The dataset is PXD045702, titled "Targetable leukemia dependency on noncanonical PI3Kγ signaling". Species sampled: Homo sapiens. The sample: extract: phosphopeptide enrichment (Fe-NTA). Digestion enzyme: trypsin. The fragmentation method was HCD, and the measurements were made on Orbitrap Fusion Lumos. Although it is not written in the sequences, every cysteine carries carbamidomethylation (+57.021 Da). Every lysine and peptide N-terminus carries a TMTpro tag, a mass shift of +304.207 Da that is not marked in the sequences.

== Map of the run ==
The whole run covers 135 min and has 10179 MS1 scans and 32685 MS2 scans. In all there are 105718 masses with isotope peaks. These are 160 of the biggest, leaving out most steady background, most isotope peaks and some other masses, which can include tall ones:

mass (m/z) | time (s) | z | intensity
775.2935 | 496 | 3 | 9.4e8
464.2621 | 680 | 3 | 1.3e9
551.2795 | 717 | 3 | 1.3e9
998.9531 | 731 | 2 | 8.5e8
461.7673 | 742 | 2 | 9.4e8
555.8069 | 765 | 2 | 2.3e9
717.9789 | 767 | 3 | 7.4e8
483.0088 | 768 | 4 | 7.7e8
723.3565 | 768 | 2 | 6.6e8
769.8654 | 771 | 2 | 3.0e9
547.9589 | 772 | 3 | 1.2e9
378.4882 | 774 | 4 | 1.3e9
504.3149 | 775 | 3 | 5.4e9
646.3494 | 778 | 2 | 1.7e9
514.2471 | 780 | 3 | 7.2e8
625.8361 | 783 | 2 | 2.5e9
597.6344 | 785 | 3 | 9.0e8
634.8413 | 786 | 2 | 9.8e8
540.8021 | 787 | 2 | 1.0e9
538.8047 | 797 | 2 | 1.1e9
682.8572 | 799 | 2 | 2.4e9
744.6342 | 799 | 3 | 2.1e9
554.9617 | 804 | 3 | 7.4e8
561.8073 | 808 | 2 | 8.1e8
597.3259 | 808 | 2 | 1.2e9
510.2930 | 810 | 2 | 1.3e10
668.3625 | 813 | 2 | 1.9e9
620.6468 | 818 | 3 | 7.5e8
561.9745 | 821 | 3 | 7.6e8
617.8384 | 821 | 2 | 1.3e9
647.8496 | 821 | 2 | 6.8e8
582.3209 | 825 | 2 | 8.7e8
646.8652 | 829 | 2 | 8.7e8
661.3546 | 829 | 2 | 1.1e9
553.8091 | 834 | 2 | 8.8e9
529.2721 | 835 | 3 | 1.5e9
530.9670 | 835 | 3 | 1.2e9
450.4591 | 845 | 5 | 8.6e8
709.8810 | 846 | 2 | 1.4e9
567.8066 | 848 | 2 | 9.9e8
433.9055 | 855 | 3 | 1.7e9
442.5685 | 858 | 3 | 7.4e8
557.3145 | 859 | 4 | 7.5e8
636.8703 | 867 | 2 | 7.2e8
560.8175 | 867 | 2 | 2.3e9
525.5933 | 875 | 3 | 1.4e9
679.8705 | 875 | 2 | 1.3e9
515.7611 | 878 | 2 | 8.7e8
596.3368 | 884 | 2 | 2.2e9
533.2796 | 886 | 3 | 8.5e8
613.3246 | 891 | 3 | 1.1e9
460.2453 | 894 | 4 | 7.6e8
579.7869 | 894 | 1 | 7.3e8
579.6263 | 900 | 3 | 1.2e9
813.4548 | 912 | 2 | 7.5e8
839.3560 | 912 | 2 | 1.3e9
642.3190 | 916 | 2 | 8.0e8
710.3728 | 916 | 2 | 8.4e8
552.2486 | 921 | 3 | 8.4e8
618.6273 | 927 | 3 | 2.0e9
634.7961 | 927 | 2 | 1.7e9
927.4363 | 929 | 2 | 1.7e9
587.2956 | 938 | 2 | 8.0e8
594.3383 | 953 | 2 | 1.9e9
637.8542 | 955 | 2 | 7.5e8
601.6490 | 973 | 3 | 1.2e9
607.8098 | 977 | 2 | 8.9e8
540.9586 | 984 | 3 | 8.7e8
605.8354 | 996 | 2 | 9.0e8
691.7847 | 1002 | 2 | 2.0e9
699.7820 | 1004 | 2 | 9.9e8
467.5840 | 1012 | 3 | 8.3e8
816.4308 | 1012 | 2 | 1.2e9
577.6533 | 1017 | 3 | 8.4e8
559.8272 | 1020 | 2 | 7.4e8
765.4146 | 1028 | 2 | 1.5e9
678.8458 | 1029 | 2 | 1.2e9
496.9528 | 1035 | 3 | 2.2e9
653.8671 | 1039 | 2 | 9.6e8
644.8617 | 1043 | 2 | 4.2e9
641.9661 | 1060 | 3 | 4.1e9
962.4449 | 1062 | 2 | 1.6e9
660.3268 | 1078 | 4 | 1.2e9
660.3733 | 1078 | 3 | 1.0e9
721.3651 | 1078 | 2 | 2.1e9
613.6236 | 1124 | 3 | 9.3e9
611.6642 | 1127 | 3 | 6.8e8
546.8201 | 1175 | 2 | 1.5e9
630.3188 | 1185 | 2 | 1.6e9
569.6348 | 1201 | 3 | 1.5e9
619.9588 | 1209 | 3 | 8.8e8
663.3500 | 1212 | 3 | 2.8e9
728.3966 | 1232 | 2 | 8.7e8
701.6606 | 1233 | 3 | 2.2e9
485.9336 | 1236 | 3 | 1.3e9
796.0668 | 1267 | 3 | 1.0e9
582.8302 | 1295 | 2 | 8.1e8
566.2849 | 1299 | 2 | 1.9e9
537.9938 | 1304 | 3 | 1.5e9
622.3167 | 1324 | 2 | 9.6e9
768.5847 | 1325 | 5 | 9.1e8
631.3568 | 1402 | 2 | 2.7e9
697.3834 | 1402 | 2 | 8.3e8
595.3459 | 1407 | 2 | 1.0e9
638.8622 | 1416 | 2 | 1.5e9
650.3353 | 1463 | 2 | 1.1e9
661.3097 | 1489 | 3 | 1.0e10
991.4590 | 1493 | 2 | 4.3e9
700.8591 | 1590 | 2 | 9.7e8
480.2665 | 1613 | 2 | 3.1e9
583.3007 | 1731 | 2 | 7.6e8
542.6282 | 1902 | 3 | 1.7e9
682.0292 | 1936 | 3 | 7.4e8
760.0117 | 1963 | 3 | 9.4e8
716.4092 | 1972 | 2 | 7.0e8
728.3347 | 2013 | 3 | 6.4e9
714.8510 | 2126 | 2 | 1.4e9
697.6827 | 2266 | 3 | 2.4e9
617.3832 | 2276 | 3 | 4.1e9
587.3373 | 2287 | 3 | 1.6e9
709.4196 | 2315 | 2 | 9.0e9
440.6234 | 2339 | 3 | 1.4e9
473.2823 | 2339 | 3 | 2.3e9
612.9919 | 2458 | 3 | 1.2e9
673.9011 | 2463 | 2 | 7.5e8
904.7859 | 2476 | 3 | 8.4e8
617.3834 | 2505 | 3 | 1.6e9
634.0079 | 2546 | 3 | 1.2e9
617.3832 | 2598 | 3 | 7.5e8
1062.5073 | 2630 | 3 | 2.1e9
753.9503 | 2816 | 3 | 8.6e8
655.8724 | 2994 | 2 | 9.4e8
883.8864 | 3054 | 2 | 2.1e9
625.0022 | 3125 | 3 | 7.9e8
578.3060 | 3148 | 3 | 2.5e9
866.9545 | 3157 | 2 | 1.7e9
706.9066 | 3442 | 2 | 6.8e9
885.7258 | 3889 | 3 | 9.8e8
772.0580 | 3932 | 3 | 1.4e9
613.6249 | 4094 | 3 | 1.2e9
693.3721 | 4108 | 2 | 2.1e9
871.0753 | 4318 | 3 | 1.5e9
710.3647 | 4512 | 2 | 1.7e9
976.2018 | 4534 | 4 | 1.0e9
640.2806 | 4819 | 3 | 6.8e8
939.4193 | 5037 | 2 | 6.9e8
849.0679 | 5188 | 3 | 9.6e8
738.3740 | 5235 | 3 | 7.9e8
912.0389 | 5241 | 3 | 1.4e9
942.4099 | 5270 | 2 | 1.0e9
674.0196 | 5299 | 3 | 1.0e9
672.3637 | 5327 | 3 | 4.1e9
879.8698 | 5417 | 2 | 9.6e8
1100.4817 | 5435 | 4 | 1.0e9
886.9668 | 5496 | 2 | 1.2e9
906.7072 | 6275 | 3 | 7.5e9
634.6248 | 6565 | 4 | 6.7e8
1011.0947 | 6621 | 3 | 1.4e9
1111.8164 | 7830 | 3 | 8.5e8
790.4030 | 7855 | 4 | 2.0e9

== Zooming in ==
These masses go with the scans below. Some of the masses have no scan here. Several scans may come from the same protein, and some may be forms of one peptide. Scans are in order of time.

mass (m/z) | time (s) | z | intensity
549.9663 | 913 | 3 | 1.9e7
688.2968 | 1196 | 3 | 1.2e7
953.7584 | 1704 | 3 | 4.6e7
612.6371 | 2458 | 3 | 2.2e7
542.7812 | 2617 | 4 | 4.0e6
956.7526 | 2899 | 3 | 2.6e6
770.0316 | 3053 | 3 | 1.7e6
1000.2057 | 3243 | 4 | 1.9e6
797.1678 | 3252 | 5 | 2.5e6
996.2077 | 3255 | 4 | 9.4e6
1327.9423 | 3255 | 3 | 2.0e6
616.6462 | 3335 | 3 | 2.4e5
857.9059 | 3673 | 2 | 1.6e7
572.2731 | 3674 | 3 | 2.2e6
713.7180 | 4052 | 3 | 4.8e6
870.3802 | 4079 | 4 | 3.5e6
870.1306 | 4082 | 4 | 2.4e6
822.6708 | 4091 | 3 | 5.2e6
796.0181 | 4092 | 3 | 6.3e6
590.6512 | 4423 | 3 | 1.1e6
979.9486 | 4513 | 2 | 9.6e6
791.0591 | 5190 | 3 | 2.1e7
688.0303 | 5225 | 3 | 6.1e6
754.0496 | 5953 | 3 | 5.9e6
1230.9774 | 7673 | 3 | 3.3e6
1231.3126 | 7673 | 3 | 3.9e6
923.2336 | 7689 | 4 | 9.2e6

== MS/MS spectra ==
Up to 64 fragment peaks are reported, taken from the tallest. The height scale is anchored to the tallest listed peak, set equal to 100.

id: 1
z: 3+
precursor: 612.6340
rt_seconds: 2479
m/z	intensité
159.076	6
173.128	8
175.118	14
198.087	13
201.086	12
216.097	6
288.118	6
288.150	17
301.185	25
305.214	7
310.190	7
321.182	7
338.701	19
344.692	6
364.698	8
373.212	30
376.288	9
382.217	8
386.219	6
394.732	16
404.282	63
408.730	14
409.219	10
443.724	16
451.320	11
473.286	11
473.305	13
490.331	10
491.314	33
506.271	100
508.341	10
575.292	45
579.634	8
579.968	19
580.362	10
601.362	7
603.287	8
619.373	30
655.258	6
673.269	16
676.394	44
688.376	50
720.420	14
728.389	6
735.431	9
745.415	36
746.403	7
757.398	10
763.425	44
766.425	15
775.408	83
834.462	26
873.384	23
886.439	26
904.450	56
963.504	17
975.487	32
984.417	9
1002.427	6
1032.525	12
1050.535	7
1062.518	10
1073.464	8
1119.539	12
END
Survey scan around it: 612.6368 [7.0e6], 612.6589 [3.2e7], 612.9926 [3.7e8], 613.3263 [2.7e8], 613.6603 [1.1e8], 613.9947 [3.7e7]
Matched peaks: [(159.08, "SA internal"), (175.12, "y1"), (198.09, "SQ-H2O internal"), (201.09, "AE internal"), (216.10, "SQ internal"), (288.12, "SAE internal"), (288.15, "y5-H3PO4^2"), (305.21, "intact tag"), (344.69, "y6-H3PO4^2"), (376.29, "a1"), (404.28, "b1"), (409.22, "y3"), (473.31, "b2-H2O"), (491.31, "b2"), (506.27, "y4"), (575.29, "y5-H3PO4"), (579.97, "p-H3PO4^3"), (601.36, "b3-H2O"), (619.37, "b3"), (655.26, "y5-H2O"), (673.27, "y5"), (676.39, "b4"), (688.38, "y6-H3PO4"), (735.43, "a5"), (745.42, "b5-H2O"), (746.40, "b5-NH3"), (763.43, "b5"), (775.41, "y7-H3PO4"), (834.46, "b6"), (873.38, "y7"), (904.45, "y8-H3PO4"), (963.50, "b7"), (975.49, "y9-H3PO4"), (984.42, "y8-H2O"), (1002.43, "y8"), (1032.53, "b8-H2O"), (1050.54, "b8"), (1062.52, "y10-H3PO4"), (1073.46, "y9"), (1119.54, "y11-H3PO4")]
Peptide call: VSQGSAESLS(+79.97)PSFR [high]
Protein: Inactive tyrosine-protein kinase PRAG1 (PRAG1, Q86YV5)

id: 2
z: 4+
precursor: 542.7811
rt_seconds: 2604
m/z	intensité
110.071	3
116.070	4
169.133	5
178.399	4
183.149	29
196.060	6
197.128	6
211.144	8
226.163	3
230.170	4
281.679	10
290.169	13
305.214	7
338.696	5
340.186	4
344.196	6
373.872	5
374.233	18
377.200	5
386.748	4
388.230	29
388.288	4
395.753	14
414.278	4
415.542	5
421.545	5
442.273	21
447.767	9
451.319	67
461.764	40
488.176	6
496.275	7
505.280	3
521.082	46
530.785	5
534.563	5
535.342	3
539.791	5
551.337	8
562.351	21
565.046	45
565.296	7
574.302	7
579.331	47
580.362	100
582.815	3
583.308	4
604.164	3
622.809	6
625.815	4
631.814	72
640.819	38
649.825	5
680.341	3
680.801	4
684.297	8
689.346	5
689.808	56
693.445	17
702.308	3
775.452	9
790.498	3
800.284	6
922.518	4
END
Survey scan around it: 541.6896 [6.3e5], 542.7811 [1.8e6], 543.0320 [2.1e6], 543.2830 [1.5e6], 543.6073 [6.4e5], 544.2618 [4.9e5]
Matched peaks: [(110.07, "immonium H"), (169.13, "PV-CO internal"), (183.15, "PL-CO internal"), (197.13, "PV internal"), (211.14, "PL internal"), (226.16, "y1^2"), (281.68, "y2-H2O^2"), (290.17, "b2^2"), (305.21, "intact tag"), (338.70, "b3^2"), (340.19, "PLE internal"), (344.20, "PVF internal"), (386.75, "y4-H2O^2"), (388.23, "b4^2"), (395.75, "y4^2"), (414.28, "a1"), (442.27, "b1"), (451.32, "y1"), (461.76, "b5^2"), (496.28, "b6-H3PO4^2"), (539.79, "b7-H3PO4^2"), (551.34, "a2"), (562.35, "y2-H2O"), (579.33, "b2"), (580.36, "y2"), (583.31, "b8-H3PO4^2"), (640.82, "b9-H3PO4^2"), (680.80, "b9-H2O^2"), (689.35, "b10-H3PO4^2"), (689.81, "b9^2"), (693.45, "y3"), (775.45, "b4"), (790.50, "y4"), (922.52, "b5")]
Peptide call: HHPVFS(+79.97)SSDPLEK [low] / HHPVFSS(+79.97)SDPLEK [very low]
The site of the modification is ambiguous.
Protein: Inactive tyrosine-protein kinase PRAG1 (PRAG1, Q86YV5)

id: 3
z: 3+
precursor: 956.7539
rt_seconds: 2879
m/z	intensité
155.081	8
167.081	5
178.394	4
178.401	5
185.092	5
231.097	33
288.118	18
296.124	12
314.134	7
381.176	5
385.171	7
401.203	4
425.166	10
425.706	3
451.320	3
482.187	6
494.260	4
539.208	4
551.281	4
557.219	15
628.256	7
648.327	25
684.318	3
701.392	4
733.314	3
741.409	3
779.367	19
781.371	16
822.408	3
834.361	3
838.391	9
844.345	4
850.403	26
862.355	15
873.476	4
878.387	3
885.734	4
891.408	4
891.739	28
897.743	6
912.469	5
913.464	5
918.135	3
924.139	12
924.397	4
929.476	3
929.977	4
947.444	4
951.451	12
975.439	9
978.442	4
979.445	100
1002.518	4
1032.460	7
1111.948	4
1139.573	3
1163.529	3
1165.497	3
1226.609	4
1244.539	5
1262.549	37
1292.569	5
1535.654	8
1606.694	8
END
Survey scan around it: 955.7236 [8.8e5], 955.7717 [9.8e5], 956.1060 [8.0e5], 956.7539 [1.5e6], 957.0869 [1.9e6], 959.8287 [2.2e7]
Matched peaks: [(155.08, "GP internal"), (167.08, "PS-H2O internal"), (185.09, "PS internal"), (231.10, "y2"), (288.12, "y3"), (296.12, "EPS-H2O internal"), (314.13, "EPS internal"), (381.18, "DAPP internal"), (385.17, "AEPS internal"), (401.20, "y4"), (425.17, "PPDD internal"), (482.19, "PPDDG internal"), (494.26, "PPGEL internal"), (551.28, "PPGELG internal"), (557.22, "PSEAGD internal"), (648.33, "b5"), (684.32, "y7"), (779.37, "b6"), (781.37, "y8"), (822.41, "a7"), (838.39, "y9"), (850.40, "b7"), (951.45, "a8"), (979.45, "b8"), (1163.53, "b10"), (1165.50, "y12"), (1244.54, "y13-H2O"), (1262.55, "y13"), (1292.57, "b11"), (1535.65, "b14"), (1606.69, "b15")]
Peptide call: GGGGDMAEPSEAGDAPPDDGPPGELGPD [high]
Protein: U1 small nuclear ribonucleoprotein 70 kDa (SNRNP70, P08621)

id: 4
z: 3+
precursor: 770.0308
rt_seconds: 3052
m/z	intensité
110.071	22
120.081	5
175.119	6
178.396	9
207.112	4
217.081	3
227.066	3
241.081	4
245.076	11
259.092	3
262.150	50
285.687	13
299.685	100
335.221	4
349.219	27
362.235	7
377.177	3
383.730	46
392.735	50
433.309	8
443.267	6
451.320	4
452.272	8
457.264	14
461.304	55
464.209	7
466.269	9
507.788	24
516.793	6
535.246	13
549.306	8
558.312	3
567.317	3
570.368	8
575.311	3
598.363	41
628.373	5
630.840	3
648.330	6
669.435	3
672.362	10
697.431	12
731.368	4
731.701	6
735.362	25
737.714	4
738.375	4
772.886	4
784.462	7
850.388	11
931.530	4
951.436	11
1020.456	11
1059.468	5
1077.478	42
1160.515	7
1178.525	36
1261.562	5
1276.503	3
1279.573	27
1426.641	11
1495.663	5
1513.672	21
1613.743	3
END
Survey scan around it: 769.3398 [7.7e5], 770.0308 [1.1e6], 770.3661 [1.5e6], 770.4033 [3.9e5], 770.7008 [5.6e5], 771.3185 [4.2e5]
Matched peaks: [(110.07, "immonium H"), (120.08, "immonium F"), (175.12, "y1"), (217.08, "TD internal"), (262.15, "y2"), (299.69, "b3^2"), (349.22, "b4^2"), (362.24, "b1"), (377.18, "y3"), (383.73, "b5-H2O^2"), (392.74, "b5^2"), (433.31, "a2"), (457.26, "b6-H2O^2"), (461.30, "b2"), (464.21, "y4"), (466.27, "b6^2"), (507.79, "b7-H2O^2"), (516.79, "b7^2"), (535.25, "y5"), (558.31, "b8-H2O^2"), (567.32, "b8^2"), (570.37, "a3"), (598.36, "b3"), (648.33, "y6"), (669.44, "a4"), (697.43, "b4"), (735.36, "y7"), (738.38, "b12-H3PO4^2"), (784.46, "b5"), (850.39, "y8"), (931.53, "b6"), (951.44, "y9"), (1020.46, "y10-H3PO4"), (1077.48, "y11-H3PO4"), (1178.53, "y12-H3PO4"), (1276.50, "y12"), (1279.57, "y13-H3PO4"), (1426.64, "y14-H3PO4"), (1513.67, "y15-H3PO4")]
Peptide call: GVHVSFTTGS(+79.97)TDSLASDSR [fairly high]
Protein: Inactive tyrosine-protein kinase PRAG1 (PRAG1, Q86YV5)

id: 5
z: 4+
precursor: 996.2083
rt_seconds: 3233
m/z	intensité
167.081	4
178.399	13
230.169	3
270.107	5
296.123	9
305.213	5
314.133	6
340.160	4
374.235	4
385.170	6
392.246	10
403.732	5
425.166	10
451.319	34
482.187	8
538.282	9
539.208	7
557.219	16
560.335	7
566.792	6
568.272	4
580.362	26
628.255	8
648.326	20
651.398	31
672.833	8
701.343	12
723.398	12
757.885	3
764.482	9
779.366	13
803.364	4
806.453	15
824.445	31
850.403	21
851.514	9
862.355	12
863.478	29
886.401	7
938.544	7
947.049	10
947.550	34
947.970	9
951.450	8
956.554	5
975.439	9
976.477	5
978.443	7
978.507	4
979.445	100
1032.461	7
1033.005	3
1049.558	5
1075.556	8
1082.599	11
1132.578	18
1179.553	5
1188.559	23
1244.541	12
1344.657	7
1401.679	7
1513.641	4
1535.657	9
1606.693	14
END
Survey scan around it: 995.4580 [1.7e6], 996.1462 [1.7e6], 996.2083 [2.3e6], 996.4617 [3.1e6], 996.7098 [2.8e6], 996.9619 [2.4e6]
Relative to scan 3, this peptide measures about 1113.56 Da heavier. Shared peaks include scan 3's b5, b6, b7, b8, b14 and b15. Moved by the same mass: that scan's y2 to 1344.66 (y10 here), y3 to 1401.68 (y11 here).
Matched peaks: [(270.11, "DGP internal"), (296.12, "EPS-H2O internal"), (305.21, "intact tag"), (314.13, "EPS internal"), (385.17, "AEPS internal"), (403.73, "y4^2"), (425.17, "PPDD internal"), (451.32, "y1"), (482.19, "PPDDG internal"), (538.28, "y7^2"), (539.21, "PDGPDG internal"), (557.22, "PSEAGD internal"), (566.79, "y8^2"), (580.36, "y2"), (648.33, "b5"), (672.83, "y10^2"), (701.34, "y11^2"), (757.89, "y12^2"), (779.37, "b6"), (806.45, "y4"), (850.40, "b7"), (863.48, "y5"), (947.97, "y16^2"), (951.45, "a8"), (976.48, "y17^2"), (978.51, "y6"), (979.45, "b8"), (1075.56, "y7"), (1132.58, "y8"), (1179.55, "y21-H2O^2"), (1188.56, "y21^2"), (1344.66, "y10"), (1401.68, "y11"), (1535.66, "b14"), (1606.69, "b15")]
Peptide call: GGGGDMAEPSEAGDAPPDDGPPGELGPDGPDGPEEK [high]
Protein: U1 small nuclear ribonucleoprotein 70 kDa (SNRNP70, P08621)

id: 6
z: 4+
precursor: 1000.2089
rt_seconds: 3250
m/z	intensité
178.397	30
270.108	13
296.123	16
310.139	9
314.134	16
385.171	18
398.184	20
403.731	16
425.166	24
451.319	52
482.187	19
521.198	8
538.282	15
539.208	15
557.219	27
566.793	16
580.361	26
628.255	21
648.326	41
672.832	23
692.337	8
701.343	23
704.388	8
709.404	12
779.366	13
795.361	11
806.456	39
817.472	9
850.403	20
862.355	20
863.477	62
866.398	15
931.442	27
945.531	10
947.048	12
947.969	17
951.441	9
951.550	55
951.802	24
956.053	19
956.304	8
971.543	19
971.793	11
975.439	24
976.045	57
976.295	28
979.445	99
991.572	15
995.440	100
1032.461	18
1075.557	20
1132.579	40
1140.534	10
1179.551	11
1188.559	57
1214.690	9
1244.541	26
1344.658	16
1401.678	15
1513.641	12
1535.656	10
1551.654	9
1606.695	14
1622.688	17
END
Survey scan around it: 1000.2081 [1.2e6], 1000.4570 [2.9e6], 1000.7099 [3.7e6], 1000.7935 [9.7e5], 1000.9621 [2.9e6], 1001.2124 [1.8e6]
Against scan 5, the neutral mass is about 16.00 Da heavier. The peaks in common include that scan's y8, y8^2, y10, y10^2, y11, y11^2, y16^2 and y21^2. Moved by the same mass: that scan's b6 to 795.36, b7 to 866.40, b8 to 995.44, b14 to 1551.65, b15 to 1622.69.
Matched peaks: [(270.11, "DGP internal"), (296.12, "EPS-H2O internal"), (310.14, "PPD internal"), (314.13, "EPS internal"), (385.17, "AEPS internal"), (403.73, "y4^2"), (425.17, "PPDD internal"), (451.32, "y1"), (482.19, "PPDDG internal"), (538.28, "y7^2"), (539.21, "PDGPDG internal"), (557.22, "PSEAGD internal"), (566.79, "y8^2"), (580.36, "y2"), (648.33, "b5"), (672.83, "y10^2"), (692.34, "y11-H2O^2"), (701.34, "y11^2"), (709.40, "y3"), (795.36, "b6"), (806.46, "y4"), (863.48, "y5"), (866.40, "b7"), (931.44, "b8-CH4SO"), (947.97, "y16^2"), (995.44, "b8"), (1075.56, "y7"), (1132.58, "y8"), (1179.55, "y21-H2O^2"), (1188.56, "y21^2"), (1344.66, "y10"), (1401.68, "y11"), (1551.65, "b14"), (1622.69, "b15")]
Peptide call: GGGGDM(+15.99)AEPSEAGDAPPDDGPPGELGPDGPDGPEEK [fairly high]
Protein: U1 small nuclear ribonucleoprotein 70 kDa (SNRNP70, P08621)

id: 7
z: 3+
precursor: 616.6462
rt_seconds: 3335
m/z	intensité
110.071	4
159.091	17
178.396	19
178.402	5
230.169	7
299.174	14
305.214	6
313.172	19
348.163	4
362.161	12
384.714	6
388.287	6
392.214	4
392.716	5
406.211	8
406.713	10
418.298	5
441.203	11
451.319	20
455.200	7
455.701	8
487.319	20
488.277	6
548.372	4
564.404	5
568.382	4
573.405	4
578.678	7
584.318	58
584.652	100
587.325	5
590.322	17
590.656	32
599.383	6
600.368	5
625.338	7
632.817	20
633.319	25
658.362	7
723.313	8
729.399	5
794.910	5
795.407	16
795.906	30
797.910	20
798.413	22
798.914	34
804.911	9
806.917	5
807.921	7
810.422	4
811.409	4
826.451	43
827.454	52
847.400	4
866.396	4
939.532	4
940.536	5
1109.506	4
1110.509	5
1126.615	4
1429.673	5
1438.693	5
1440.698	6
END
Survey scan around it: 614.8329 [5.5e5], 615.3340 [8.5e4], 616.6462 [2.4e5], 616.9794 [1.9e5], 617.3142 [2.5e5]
Matched peaks: [(110.07, "immonium H"), (159.09, "immonium W"), (305.21, "intact tag"), (313.17, "b4-H3PO4^2"), (362.16, "b4^2"), (406.21, "b5-H3PO4^2"), (455.20, "b5^2"), (455.70, "b5^2 13C"), (488.28, "b3-H3PO4"), (587.33, "y6"), (625.34, "b4-H3PO4"), (658.36, "y7"), (723.31, "b4"), (729.40, "y8"), (811.41, "b5-H3PO4"), (826.45, "y9"), (939.53, "y10")]
Peptide call: GS(+79.97)GHWLPAAGLAGNR [high]
Protein: Inactive tyrosine-protein kinase PRAG1 (PRAG1, Q86YV5)

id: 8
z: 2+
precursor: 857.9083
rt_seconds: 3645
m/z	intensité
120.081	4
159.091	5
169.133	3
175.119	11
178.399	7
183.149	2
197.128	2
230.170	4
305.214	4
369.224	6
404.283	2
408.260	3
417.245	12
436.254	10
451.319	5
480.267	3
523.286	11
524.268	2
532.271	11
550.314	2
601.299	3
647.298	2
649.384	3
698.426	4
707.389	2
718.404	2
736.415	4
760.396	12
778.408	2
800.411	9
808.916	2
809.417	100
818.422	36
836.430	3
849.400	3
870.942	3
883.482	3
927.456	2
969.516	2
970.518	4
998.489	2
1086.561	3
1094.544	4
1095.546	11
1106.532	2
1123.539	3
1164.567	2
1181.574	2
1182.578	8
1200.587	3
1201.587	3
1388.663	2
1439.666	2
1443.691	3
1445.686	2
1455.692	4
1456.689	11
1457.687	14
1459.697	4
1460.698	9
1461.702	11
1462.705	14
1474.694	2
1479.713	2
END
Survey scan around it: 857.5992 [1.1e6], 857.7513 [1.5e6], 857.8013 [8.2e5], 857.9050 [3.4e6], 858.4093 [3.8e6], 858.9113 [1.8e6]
Matched peaks: [(175.12, "y1"), (305.21, "intact tag"), (408.26, "a1"), (417.25, "y3"), (436.25, "b1"), (523.29, "b2"), (532.27, "y4"), (647.30, "y5"), (808.92, "p-H3PO4^2"), (1094.54, "y10-H3PO4"), (1181.57, "y11-H3PO4"), (1200.59, "b9-H3PO4"), (1201.59, "b9-H3PO4 13C")]
Peptide call: MSPAS(+79.97)PIDDIER [high]
Protein: ELL-associated factor 2 (EAF2, Q96CJ1)

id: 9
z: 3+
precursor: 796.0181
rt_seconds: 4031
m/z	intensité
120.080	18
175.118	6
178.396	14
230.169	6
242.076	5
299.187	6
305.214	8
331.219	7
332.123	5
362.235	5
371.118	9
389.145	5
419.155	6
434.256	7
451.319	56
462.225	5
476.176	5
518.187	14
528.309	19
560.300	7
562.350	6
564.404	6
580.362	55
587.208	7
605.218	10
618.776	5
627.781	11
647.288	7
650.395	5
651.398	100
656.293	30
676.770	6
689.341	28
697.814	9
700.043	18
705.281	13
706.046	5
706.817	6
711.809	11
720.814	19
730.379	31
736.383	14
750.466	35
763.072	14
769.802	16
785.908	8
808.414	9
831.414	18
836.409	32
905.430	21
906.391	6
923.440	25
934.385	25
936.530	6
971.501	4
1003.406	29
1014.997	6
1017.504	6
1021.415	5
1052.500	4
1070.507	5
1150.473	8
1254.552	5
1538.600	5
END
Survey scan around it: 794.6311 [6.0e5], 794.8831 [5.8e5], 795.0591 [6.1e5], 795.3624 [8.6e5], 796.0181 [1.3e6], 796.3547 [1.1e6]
Matched peaks: [(120.08, "immonium F"), (305.21, "intact tag"), (434.26, "b1"), (451.32, "y1"), (560.30, "b3-H3PO4"), (562.35, "y2-H2O"), (580.36, "y2"), (651.40, "y3"), (689.34, "b4-H3PO4"), (750.47, "y4"), (836.41, "b5-H3PO4"), (906.39, "a5"), (923.44, "b6-H3PO4"), (934.39, "b5"), (936.53, "y6"), (1003.41, "b6-H2O"), (1021.42, "b6"), (1070.51, "b7-H3PO4"), (1150.47, "b7-H2O"), (1538.60, "b11-H3PO4")]
Peptide call: EGS(+79.97)EFSFS(+79.97)DGEVAEK [high]
Protein: Serine/threonine-protein kinase RIO2 (RIOK2, Q9BVS4)

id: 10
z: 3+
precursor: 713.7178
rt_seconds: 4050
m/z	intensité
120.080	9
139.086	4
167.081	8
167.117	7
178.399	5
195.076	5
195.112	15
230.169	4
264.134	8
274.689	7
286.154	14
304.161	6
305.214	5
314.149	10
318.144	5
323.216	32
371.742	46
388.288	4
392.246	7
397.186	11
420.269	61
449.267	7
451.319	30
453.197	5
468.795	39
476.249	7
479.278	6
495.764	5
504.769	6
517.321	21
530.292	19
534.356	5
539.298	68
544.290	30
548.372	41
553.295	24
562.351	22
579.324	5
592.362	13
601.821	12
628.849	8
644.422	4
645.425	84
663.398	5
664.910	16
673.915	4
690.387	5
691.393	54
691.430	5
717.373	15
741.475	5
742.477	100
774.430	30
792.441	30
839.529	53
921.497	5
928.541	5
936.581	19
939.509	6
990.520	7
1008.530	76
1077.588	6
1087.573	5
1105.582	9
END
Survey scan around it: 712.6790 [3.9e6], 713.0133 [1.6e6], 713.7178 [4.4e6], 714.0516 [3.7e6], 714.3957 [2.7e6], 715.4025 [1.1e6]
Matched peaks: [(120.08, "immonium F"), (167.12, "PP-CO internal"), (195.11, "PP internal"), (274.69, "y2^2"), (305.21, "intact tag"), (323.22, "y3^2"), (371.74, "y4^2"), (392.25, "b1"), (420.27, "y5^2"), (449.27, "b2"), (451.32, "y1"), (468.80, "y6^2"), (517.32, "y7^2"), (534.36, "a3"), (548.37, "y2"), (562.35, "b3"), (645.43, "y3"), (663.40, "a4"), (691.39, "b4"), (742.48, "y4"), (774.43, "b5-H2O"), (792.44, "b5"), (839.53, "y5"), (921.50, "b6-H2O"), (936.58, "y6"), (939.51, "b6"), (1008.53, "b7-H3PO4"), (1105.58, "b8-H3PO4")]
Peptide call: SGIETFS(+79.97)PPPPPPK [high]
Protein: Inactive tyrosine-protein kinase PRAG1 (PRAG1, Q86YV5)

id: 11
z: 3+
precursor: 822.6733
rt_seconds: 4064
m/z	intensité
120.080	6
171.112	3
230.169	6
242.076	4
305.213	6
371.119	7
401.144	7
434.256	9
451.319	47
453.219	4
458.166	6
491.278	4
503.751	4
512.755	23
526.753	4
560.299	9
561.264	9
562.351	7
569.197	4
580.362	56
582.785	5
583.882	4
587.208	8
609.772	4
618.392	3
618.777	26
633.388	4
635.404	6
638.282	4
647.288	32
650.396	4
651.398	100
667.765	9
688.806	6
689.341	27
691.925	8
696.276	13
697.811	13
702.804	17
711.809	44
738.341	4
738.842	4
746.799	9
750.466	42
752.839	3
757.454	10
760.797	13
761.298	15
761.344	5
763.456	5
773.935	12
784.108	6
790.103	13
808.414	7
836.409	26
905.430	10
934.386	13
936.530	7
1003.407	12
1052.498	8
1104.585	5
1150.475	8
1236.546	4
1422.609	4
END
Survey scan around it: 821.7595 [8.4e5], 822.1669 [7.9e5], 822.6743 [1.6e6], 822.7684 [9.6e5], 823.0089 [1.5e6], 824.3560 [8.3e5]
Compared with scan 9, this peptide measures about 79.97 Da heavier. Shared peaks include scan 9's b1, b5, y1, y2, y3, y4 and y6.
Matched peaks: [(120.08, "immonium F"), (171.11, "VA internal"), (305.21, "intact tag"), (434.26, "b1"), (451.32, "y1"), (491.28, "b2"), (560.30, "b3-H3PO4"), (562.35, "y2-H2O"), (580.36, "y2"), (633.39, "y3-H2O"), (651.40, "y3"), (689.34, "b4-H3PO4"), (750.47, "y4"), (836.41, "b5-H3PO4"), (934.39, "b5"), (936.53, "y6"), (1003.41, "b6-H3PO4"), (1150.48, "b7-H3PO4")]
Peptide call: EGS(+79.97)EFS(+79.97)FS(+79.97)DGEVAEK [high]
Protein: Serine/threonine-protein kinase RIO2 (RIOK2, Q9BVS4)

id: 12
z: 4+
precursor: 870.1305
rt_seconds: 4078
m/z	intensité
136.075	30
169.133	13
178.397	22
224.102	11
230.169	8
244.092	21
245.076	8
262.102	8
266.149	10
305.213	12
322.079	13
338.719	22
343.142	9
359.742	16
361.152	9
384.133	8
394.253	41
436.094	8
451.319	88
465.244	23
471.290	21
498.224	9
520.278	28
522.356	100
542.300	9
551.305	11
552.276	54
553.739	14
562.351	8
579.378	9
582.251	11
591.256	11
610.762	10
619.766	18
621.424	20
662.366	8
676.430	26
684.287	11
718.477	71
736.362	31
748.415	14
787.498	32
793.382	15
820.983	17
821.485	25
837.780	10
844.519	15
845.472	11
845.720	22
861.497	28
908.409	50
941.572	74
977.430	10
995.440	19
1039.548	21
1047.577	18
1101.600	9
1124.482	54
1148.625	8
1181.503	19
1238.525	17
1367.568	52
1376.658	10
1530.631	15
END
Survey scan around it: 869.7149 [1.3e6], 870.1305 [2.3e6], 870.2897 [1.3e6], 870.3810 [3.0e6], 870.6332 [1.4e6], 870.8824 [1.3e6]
Matched peaks: [(136.08, "immonium Y"), (244.09, "EGG internal"), (305.21, "intact tag"), (322.08, "PGS(+79.97) internal"), (343.14, "CSI-H2O internal"), (359.74, "y4^2"), (361.15, "CSI internal"), (394.25, "y5-H3PO4^2"), (436.09, "DCC internal"), (451.32, "y1"), (465.24, "b1"), (471.29, "y7-H3PO4^2"), (520.28, "y7^2"), (522.36, "y2"), (551.31, "y8-H3PO4^2"), (552.28, "b2"), (621.42, "y3"), (718.48, "y4"), (736.36, "b4"), (787.50, "y5-H3PO4"), (793.38, "b5"), (844.52, "y6-H3PO4"), (908.41, "b6"), (941.57, "y7-H3PO4"), (977.43, "b7-H2O"), (995.44, "b7"), (1039.55, "y7"), (1101.60, "y8-H3PO4"), (1124.48, "b8"), (1181.50, "b9"), (1238.53, "b10"), (1367.57, "b11"), (1376.66, "y10-H3PO4"), (1530.63, "b12")]
Peptide call: CSPSGDSEGGEYCSILDCCPGS(+79.97)PVAK [high]
Protein: Inactive tyrosine-protein kinase PRAG1 (PRAG1, Q86YV5)

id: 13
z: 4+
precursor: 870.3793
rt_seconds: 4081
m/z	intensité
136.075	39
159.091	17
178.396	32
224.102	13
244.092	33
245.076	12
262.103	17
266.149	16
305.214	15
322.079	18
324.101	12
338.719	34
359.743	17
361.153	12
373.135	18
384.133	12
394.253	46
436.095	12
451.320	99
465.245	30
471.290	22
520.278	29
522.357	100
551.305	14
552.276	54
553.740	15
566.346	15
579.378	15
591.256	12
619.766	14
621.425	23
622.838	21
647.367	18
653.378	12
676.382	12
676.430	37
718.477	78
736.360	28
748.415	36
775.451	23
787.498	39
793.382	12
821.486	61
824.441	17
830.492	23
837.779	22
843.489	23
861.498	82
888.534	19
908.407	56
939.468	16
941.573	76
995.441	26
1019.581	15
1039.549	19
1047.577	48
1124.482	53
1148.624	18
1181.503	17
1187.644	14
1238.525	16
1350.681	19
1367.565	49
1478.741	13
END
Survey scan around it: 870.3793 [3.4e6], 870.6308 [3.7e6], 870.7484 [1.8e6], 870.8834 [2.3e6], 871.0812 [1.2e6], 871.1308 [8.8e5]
Matched peaks: [(136.08, "immonium Y"), (244.09, "EGG internal"), (305.21, "intact tag"), (322.08, "PGS(+79.97) internal"), (324.10, "YC internal"), (359.74, "y4^2"), (361.15, "CSI internal"), (373.14, "EGGE internal"), (394.25, "y5-H3PO4^2"), (436.10, "DCC internal"), (451.32, "y1"), (465.25, "b1"), (471.29, "y7-H3PO4^2"), (520.28, "y7^2"), (522.36, "y2"), (551.31, "y8-H3PO4^2"), (552.28, "b2"), (621.43, "y3"), (718.48, "y4"), (736.36, "b4"), (787.50, "y5-H3PO4"), (793.38, "b5"), (908.41, "b6"), (941.57, "y7-H3PO4"), (995.44, "b7"), (1039.55, "y7"), (1124.48, "b8"), (1181.50, "b9"), (1238.53, "b10"), (1367.57, "b11")]
Peptide call: CSPSGDSEGGEYCSILDCCPGS(+79.97)PVAK picked at isotope +1 [high]
Protein: Inactive tyrosine-protein kinase PRAG1 (PRAG1, Q86YV5)

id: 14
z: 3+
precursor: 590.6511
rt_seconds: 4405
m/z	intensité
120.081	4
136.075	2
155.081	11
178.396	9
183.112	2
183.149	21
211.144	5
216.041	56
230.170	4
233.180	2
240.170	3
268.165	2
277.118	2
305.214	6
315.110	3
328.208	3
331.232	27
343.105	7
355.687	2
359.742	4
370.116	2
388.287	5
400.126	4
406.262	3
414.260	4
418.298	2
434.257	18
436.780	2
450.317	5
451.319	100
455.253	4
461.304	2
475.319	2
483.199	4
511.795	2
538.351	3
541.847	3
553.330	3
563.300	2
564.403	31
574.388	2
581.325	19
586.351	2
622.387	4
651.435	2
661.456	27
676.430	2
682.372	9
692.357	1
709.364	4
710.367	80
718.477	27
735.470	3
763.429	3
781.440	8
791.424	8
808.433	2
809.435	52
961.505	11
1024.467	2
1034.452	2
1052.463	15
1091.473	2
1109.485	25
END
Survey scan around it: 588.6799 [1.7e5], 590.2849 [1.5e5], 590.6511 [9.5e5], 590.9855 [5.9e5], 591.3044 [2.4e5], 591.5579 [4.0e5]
Matched peaks: [(120.08, "immonium F"), (136.08, "immonium Y"), (155.08, "GP internal"), (183.15, "PI-CO internal"), (211.14, "PI internal"), (216.04, "immonium Y(ph)"), (268.17, "GPI internal"), (277.12, "FE internal"), (305.21, "intact tag"), (315.11, "VY(+79.97)-CO internal"), (331.23, "y3^2"), (343.11, "VY(+79.97) internal"), (359.74, "y4^2"), (400.13, "VY(+79.97)G internal"), (406.26, "a1"), (434.26, "b1"), (451.32, "y1"), (553.33, "a2"), (564.40, "y2"), (581.33, "b2"), (661.46, "y3"), (682.37, "a3"), (692.36, "b3-H2O"), (710.37, "b3"), (718.48, "y4"), (781.44, "a4"), (791.42, "b4-H2O"), (809.44, "b4"), (961.51, "y5"), (1024.47, "a5"), (1034.45, "b5-H2O"), (1052.46, "b5"), (1091.47, "b6-H2O"), (1109.49, "b6")]
Peptide call: EFEVY(+79.97)GPIK [high]
Protein: U1 small nuclear ribonucleoprotein 70 kDa (SNRNP70, P08621)

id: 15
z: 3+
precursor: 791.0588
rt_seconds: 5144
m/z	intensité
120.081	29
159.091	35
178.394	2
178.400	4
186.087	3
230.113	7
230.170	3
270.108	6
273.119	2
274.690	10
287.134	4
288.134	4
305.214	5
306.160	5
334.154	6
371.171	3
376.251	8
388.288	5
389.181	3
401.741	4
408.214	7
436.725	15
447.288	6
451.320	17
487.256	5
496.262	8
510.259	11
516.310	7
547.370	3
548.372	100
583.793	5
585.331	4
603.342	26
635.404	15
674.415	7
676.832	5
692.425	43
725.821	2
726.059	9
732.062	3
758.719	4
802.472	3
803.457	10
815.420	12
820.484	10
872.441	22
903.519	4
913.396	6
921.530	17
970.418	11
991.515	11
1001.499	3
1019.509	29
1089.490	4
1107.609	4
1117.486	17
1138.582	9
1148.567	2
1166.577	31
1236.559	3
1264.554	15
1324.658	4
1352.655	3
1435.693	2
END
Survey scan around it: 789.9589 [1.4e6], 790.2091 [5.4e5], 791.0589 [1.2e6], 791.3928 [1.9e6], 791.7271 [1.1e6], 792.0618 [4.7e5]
Matched peaks: [(120.08, "immonium F"), (159.09, "immonium W"), (186.09, "QG internal"), (230.11, "TQ internal"), (270.11, "PDG internal"), (273.12, "QGS internal"), (274.69, "y2^2"), (287.13, "TQG internal"), (288.13, "WT internal"), (305.21, "intact tag"), (306.16, "FW-CO internal"), (334.15, "FW internal"), (376.25, "b1"), (401.74, "y5-H2O^2"), (447.29, "b2"), (451.32, "y1"), (516.31, "b3-H2O"), (548.37, "y2"), (603.34, "b4-H3PO4"), (635.40, "y3"), (674.42, "y4-H2O"), (692.43, "y4"), (802.47, "y5-H2O"), (803.46, "y5-NH3"), (815.42, "b6-H3PO4"), (820.48, "y5"), (872.44, "b7-H3PO4"), (903.52, "y6-H2O"), (913.40, "b6"), (921.53, "y6"), (970.42, "b7"), (1019.51, "b8-H3PO4"), (1089.49, "a8"), (1107.61, "y7"), (1117.49, "b8"), (1166.58, "b9-H3PO4"), (1236.56, "a9"), (1264.55, "b9"), (1352.66, "b10-H3PO4")]
Peptide call: AASS(+79.97)PDGFFWTQGSPK [low] / AAS(+79.97)SPDGFFWTQGSPK [low]
The site of the modification is ambiguous.
Protein: Inactive tyrosine-protein kinase PRAG1 (PRAG1, Q86YV5)

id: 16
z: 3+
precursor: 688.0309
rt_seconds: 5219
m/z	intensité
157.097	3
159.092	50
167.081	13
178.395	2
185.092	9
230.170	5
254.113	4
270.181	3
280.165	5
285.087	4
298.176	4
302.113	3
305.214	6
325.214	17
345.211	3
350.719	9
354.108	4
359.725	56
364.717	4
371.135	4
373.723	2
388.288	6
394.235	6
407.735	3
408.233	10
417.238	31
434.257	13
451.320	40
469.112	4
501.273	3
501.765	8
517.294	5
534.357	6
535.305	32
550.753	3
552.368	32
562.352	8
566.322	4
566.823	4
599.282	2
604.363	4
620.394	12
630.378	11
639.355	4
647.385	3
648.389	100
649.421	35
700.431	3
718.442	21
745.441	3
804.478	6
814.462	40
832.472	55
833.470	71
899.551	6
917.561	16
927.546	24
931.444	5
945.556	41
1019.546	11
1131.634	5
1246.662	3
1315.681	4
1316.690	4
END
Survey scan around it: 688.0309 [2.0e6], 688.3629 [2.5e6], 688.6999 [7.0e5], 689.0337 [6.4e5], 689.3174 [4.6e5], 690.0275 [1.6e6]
Matched peaks: [(157.10, "PS-CO internal"), (159.09, "immonium W"), (167.08, "PS-H2O internal"), (185.09, "PS internal"), (280.17, "LPS-H2O internal"), (298.18, "LPS internal"), (302.11, "WD internal"), (305.21, "intact tag"), (325.21, "y3^2"), (359.73, "y4-H3PO4^2"), (417.24, "y5-H3PO4^2"), (434.26, "b1"), (451.32, "y1"), (469.11, "WDS(+79.97) internal"), (517.29, "b2-H2O"), (534.36, "y2-H2O"), (535.31, "b2"), (550.75, "y6-NH3^2"), (552.37, "y2"), (566.82, "y7-H3PO4^2"), (599.28, "PSIWD internal"), (620.39, "a3"), (630.38, "b3-H2O"), (648.39, "b3"), (649.42, "y3"), (718.44, "y4-H3PO4"), (745.44, "b4"), (804.48, "a5"), (814.46, "b5-H2O"), (832.47, "b5"), (833.47, "y5-H3PO4"), (917.56, "a6"), (927.55, "b6-H2O"), (931.44, "y5"), (945.56, "b6"), (1019.55, "y6-H3PO4"), (1131.63, "b7"), (1246.66, "b8"), (1315.68, "b9-H3PO4"), (1316.69, "b9-H3PO4 13C")]
Peptide call: ETLPSIWDS(+79.97)PTK [high]
Protein: Dolichyl-phosphate beta-glucosyltransferase (ALG5, Q9Y673)

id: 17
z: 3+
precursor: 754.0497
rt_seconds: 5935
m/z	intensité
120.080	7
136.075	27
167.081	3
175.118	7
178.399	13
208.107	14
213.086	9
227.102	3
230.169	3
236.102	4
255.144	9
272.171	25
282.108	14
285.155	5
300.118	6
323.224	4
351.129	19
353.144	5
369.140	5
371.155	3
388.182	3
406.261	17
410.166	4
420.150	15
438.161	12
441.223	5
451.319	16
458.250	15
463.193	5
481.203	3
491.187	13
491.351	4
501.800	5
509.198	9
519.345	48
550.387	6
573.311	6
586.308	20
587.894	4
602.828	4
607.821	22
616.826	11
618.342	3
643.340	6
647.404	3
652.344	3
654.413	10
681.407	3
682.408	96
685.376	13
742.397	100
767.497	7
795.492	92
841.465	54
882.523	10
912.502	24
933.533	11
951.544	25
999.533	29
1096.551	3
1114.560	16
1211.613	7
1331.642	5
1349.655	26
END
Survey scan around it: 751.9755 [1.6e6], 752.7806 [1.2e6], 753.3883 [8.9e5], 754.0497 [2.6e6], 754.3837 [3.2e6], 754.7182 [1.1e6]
Matched peaks: [(136.08, "immonium Y"), (175.12, "y1"), (213.09, "PD internal"), (255.14, "y2-NH3"), (272.17, "y2"), (282.11, "PDS-H2O internal"), (285.16, "GVQ internal"), (300.12, "PDS internal"), (371.16, "PDSA internal"), (406.26, "b1"), (441.22, "y3-NH3"), (458.25, "y3"), (491.35, "a2"), (519.35, "b2"), (586.31, "y4"), (654.41, "a3"), (682.41, "b3"), (685.38, "y5"), (742.40, "y6"), (767.50, "a4"), (795.49, "b4"), (841.47, "y7"), (882.52, "b5"), (912.50, "y8"), (951.54, "b6-H3PO4"), (999.53, "y9"), (1096.55, "y10-H2O"), (1114.56, "y10"), (1211.61, "y11")]
Peptide call: TIYLSS(+79.97)PDSAVGVQWPR [high]
Protein: Inactive tyrosine-protein kinase PRAG1 (PRAG1, Q86YV5)

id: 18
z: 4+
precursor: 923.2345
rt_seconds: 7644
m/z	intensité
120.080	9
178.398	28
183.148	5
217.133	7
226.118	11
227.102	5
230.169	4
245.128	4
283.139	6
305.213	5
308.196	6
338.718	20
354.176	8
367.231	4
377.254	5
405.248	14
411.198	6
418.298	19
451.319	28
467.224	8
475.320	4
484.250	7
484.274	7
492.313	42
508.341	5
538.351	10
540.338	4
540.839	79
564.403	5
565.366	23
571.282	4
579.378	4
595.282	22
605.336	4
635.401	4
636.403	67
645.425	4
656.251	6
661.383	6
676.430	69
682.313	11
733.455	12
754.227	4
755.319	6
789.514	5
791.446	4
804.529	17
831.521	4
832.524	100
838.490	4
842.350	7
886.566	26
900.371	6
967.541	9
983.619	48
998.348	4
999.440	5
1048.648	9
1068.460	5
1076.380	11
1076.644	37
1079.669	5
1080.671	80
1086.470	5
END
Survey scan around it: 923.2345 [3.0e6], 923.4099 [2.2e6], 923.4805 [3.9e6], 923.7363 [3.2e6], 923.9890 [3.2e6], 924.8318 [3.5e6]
Matched peaks: [(120.08, "immonium F"), (217.13, "PF-CO internal"), (226.12, "PQ internal"), (245.13, "PF internal"), (283.14, "GPQ internal"), (305.21, "intact tag"), (308.20, "PPL internal"), (338.72, "y3^2"), (354.18, "PQQ internal"), (405.25, "PPPL internal"), (411.20, "GPQQ internal"), (418.30, "b1"), (451.32, "y1"), (467.22, "PSGPQ internal"), (492.31, "y6^2"), (540.84, "y7^2"), (565.37, "b2"), (579.38, "y2"), (595.28, "PSGPQQ internal"), (636.40, "b3"), (676.43, "y3"), (733.46, "b4"), (789.51, "y4"), (804.53, "a5"), (832.52, "b5"), (886.57, "y5"), (983.62, "y6"), (1048.65, "a7"), (1076.64, "b7"), (1080.67, "y7")]
Peptide call: LFAPVPFPSGSTEDVS(+79.97)PSGPQQPPPLPQK [low] / LFAPVPFPSGS(+79.97)TEDVSPSGPQQPPPLPQK [very low] / LFAPVPFPS(+79.97)GSTEDVSPSGPQQPPPLPQK [very low] / LFAPVPFPSGSTEDVSPS(+79.97)GPQQPPPLPQK [very low]
The site of the modification is ambiguous.
Protein: Inactive tyrosine-protein kinase PRAG1 (PRAG1, Q86YV5)

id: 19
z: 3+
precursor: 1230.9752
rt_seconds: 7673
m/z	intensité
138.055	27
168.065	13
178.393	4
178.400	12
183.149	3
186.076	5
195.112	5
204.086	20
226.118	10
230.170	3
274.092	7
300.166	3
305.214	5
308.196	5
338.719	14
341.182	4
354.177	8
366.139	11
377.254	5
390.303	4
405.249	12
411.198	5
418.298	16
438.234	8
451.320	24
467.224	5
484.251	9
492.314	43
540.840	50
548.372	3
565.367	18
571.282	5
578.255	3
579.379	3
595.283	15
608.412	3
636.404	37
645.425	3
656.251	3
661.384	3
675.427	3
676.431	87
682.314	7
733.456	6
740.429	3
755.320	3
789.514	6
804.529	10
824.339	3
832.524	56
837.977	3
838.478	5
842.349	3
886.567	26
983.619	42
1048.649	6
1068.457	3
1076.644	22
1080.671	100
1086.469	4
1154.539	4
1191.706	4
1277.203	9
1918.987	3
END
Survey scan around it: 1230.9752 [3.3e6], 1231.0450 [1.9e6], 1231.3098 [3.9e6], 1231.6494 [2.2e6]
Matched peaks: [(195.11, "PP internal"), (226.12, "PQ internal"), (305.21, "intact tag"), (308.20, "PPL internal"), (338.72, "y3^2"), (354.18, "PQQ internal"), (390.30, "a1"), (405.25, "PPPL internal"), (411.20, "GPQQ internal"), (418.30, "b1"), (451.32, "y1"), (467.22, "PSGPQ internal"), (492.31, "y6^2"), (540.84, "y7^2"), (565.37, "b2"), (579.38, "y2"), (595.28, "PSGPQQ internal"), (608.41, "a3"), (636.40, "b3"), (676.43, "y3"), (733.46, "b4"), (789.51, "y4"), (804.53, "a5"), (832.52, "b5"), (837.98, "y13^2"), (838.48, "y13^2 13C"), (886.57, "y5"), (983.62, "y6"), (1048.65, "a7"), (1076.64, "b7"), (1080.67, "y7"), (1191.71, "y8-NH3")]
Peptide call: LFAPVPFPSGSTEDVS(+79.97)PSGPQQPPPLPQK picked at isotope +1 [low] / LFAPVPFPS(+79.97)GSTEDVSPSGPQQPPPLPQK picked at isotope +1 [very low] / LFAPVPFPSGS(+79.97)TEDVSPSGPQQPPPLPQK picked at isotope +1 [very low] / LFAPVPFPSGST(+79.97)EDVSPSGPQQPPPLPQK picked at isotope +1 [very low]
The site of the modification is ambiguous.
Protein: Inactive tyrosine-protein kinase PRAG1 (PRAG1, Q86YV5)

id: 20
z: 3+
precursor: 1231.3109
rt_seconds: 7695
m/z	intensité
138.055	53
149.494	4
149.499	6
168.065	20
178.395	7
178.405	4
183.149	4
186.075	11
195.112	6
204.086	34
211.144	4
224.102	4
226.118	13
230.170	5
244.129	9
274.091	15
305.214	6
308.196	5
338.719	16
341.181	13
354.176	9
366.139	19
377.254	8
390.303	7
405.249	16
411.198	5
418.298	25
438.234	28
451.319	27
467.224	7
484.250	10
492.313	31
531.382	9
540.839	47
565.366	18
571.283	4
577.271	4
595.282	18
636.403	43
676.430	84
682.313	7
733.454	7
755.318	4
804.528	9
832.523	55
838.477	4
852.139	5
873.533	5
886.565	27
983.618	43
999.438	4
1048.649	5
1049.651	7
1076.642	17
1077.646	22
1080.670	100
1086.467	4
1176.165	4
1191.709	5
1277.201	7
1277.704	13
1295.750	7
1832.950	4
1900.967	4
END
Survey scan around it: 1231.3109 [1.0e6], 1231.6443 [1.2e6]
Matched peaks: [(183.15, "PL-CO internal"), (195.11, "PP internal"), (211.14, "PL internal"), (226.12, "PQ internal"), (305.21, "intact tag"), (308.20, "PPL internal"), (338.72, "y3^2"), (354.18, "PQQ internal"), (390.30, "a1"), (405.25, "PPPL internal"), (411.20, "GPQQ internal"), (418.30, "b1"), (451.32, "y1"), (467.22, "PSGPQ internal"), (492.31, "y6^2"), (540.84, "y7^2"), (565.37, "b2"), (595.28, "PSGPQQ internal"), (636.40, "b3"), (676.43, "y3"), (733.45, "b4"), (804.53, "a5"), (832.52, "b5"), (886.57, "y5"), (983.62, "y6"), (1048.65, "a7"), (1049.65, "a7 13C"), (1076.64, "b7"), (1077.65, "b7 13C"), (1080.67, "y7"), (1191.71, "y8-NH3")]
Peptide call: LFAPVPFPSGSTEDVS(+79.97)PSGPQQPPPLPQK picked at isotope +2 [low] / LFAPVPFPS(+79.97)GSTEDVSPSGPQQPPPLPQK picked at isotope +2 [very low] / LFAPVPFPSGSTEDVSPS(+79.97)GPQQPPPLPQK picked at isotope +2 [very low] / LFAPVPFPSGS(+79.97)TEDVSPSGPQQPPPLPQK picked at isotope +2 [very low]
The site of the modification is ambiguous.
Protein: Inactive tyrosine-protein kinase PRAG1 (PRAG1, Q86YV5)

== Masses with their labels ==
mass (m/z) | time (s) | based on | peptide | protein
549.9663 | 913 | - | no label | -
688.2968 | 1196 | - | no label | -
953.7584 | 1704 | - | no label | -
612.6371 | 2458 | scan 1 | VSQGSAESLS(+79.97)PSFR | PRAG1
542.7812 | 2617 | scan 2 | HHPVFS(+79.97)SSDPLEK (site uncertain) | PRAG1
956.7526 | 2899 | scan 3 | GGGGDMAEPSEAGDAPPDDGPPGELGPD | SNRNP70
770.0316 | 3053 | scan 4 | GVHVSFTTGS(+79.97)TDSLASDSR | PRAG1
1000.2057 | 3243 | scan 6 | GGGGDM(+15.99)AEPSEAGDAPPDDGPPGELGPDGPDGPEEK | SNRNP70
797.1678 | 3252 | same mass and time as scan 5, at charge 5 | GGGGDMAEPSEAGDAPPDDGPPGELGPDGPDGPEEK | SNRNP70
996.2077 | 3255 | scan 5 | GGGGDMAEPSEAGDAPPDDGPPGELGPDGPDGPEEK | SNRNP70
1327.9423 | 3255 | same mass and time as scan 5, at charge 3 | GGGGDMAEPSEAGDAPPDDGPPGELGPDGPDGPEEK | SNRNP70
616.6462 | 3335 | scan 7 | GS(+79.97)GHWLPAAGLAGNR | PRAG1
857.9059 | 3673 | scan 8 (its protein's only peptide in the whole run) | MSPAS(+79.97)PIDDIER | EAF2 (rests on one peptide)
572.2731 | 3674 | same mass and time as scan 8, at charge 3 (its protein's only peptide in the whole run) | MSPAS(+79.97)PIDDIER | EAF2 (rests on one peptide)
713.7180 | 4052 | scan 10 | SGIETFS(+79.97)PPPPPPK | PRAG1
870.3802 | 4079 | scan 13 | CSPSGDSEGGEYCSILDCCPGS(+79.97)PVAK picked at isotope +1 | PRAG1
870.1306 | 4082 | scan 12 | CSPSGDSEGGEYCSILDCCPGS(+79.97)PVAK | PRAG1
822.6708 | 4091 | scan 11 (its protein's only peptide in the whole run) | EGS(+79.97)EFS(+79.97)FS(+79.97)DGEVAEK | RIOK2 (rests on one peptide)
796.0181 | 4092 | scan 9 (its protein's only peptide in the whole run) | EGS(+79.97)EFSFS(+79.97)DGEVAEK | RIOK2 (rests on one peptide)
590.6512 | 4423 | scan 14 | EFEVY(+79.97)GPIK | SNRNP70
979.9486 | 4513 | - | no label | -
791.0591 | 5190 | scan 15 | AASS(+79.97)PDGFFWTQGSPK (site uncertain) | PRAG1
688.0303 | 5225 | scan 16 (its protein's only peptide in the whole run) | ETLPSIWDS(+79.97)PTK | ALG5 (rests on one peptide)
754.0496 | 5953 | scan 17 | TIYLSS(+79.97)PDSAVGVQWPR | PRAG1
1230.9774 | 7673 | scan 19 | LFAPVPFPSGSTEDVS(+79.97)PSGPQQPPPLPQK picked at isotope +1 (site uncertain) | PRAG1
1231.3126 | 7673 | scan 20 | LFAPVPFPSGSTEDVS(+79.97)PSGPQQPPPLPQK picked at isotope +2 (site uncertain) | PRAG1
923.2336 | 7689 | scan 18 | LFAPVPFPSGSTEDVS(+79.97)PSGPQQPPPLPQK (site uncertain) | PRAG1

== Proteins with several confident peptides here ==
- Scans 1, 2, 4, 7, 10, 12, 13, 15, 17, 18, 19 and 20: 9 peptides of Inactive tyrosine-protein kinase PRAG1 (PRAG1, Q86YV5). These scans cover residues 242-267, 487-503, 706-719, 736-768, 790-818, 824-839, 872-884 and 888-902 of its 1406 residues.
- Scans 3, 5, 6 and 14: 3 peptides of U1 small nuclear ribonucleoprotein 70 kDa (SNRNP70, P08621). These scans cover residues 122-130 and 311-346 of its 437 residues.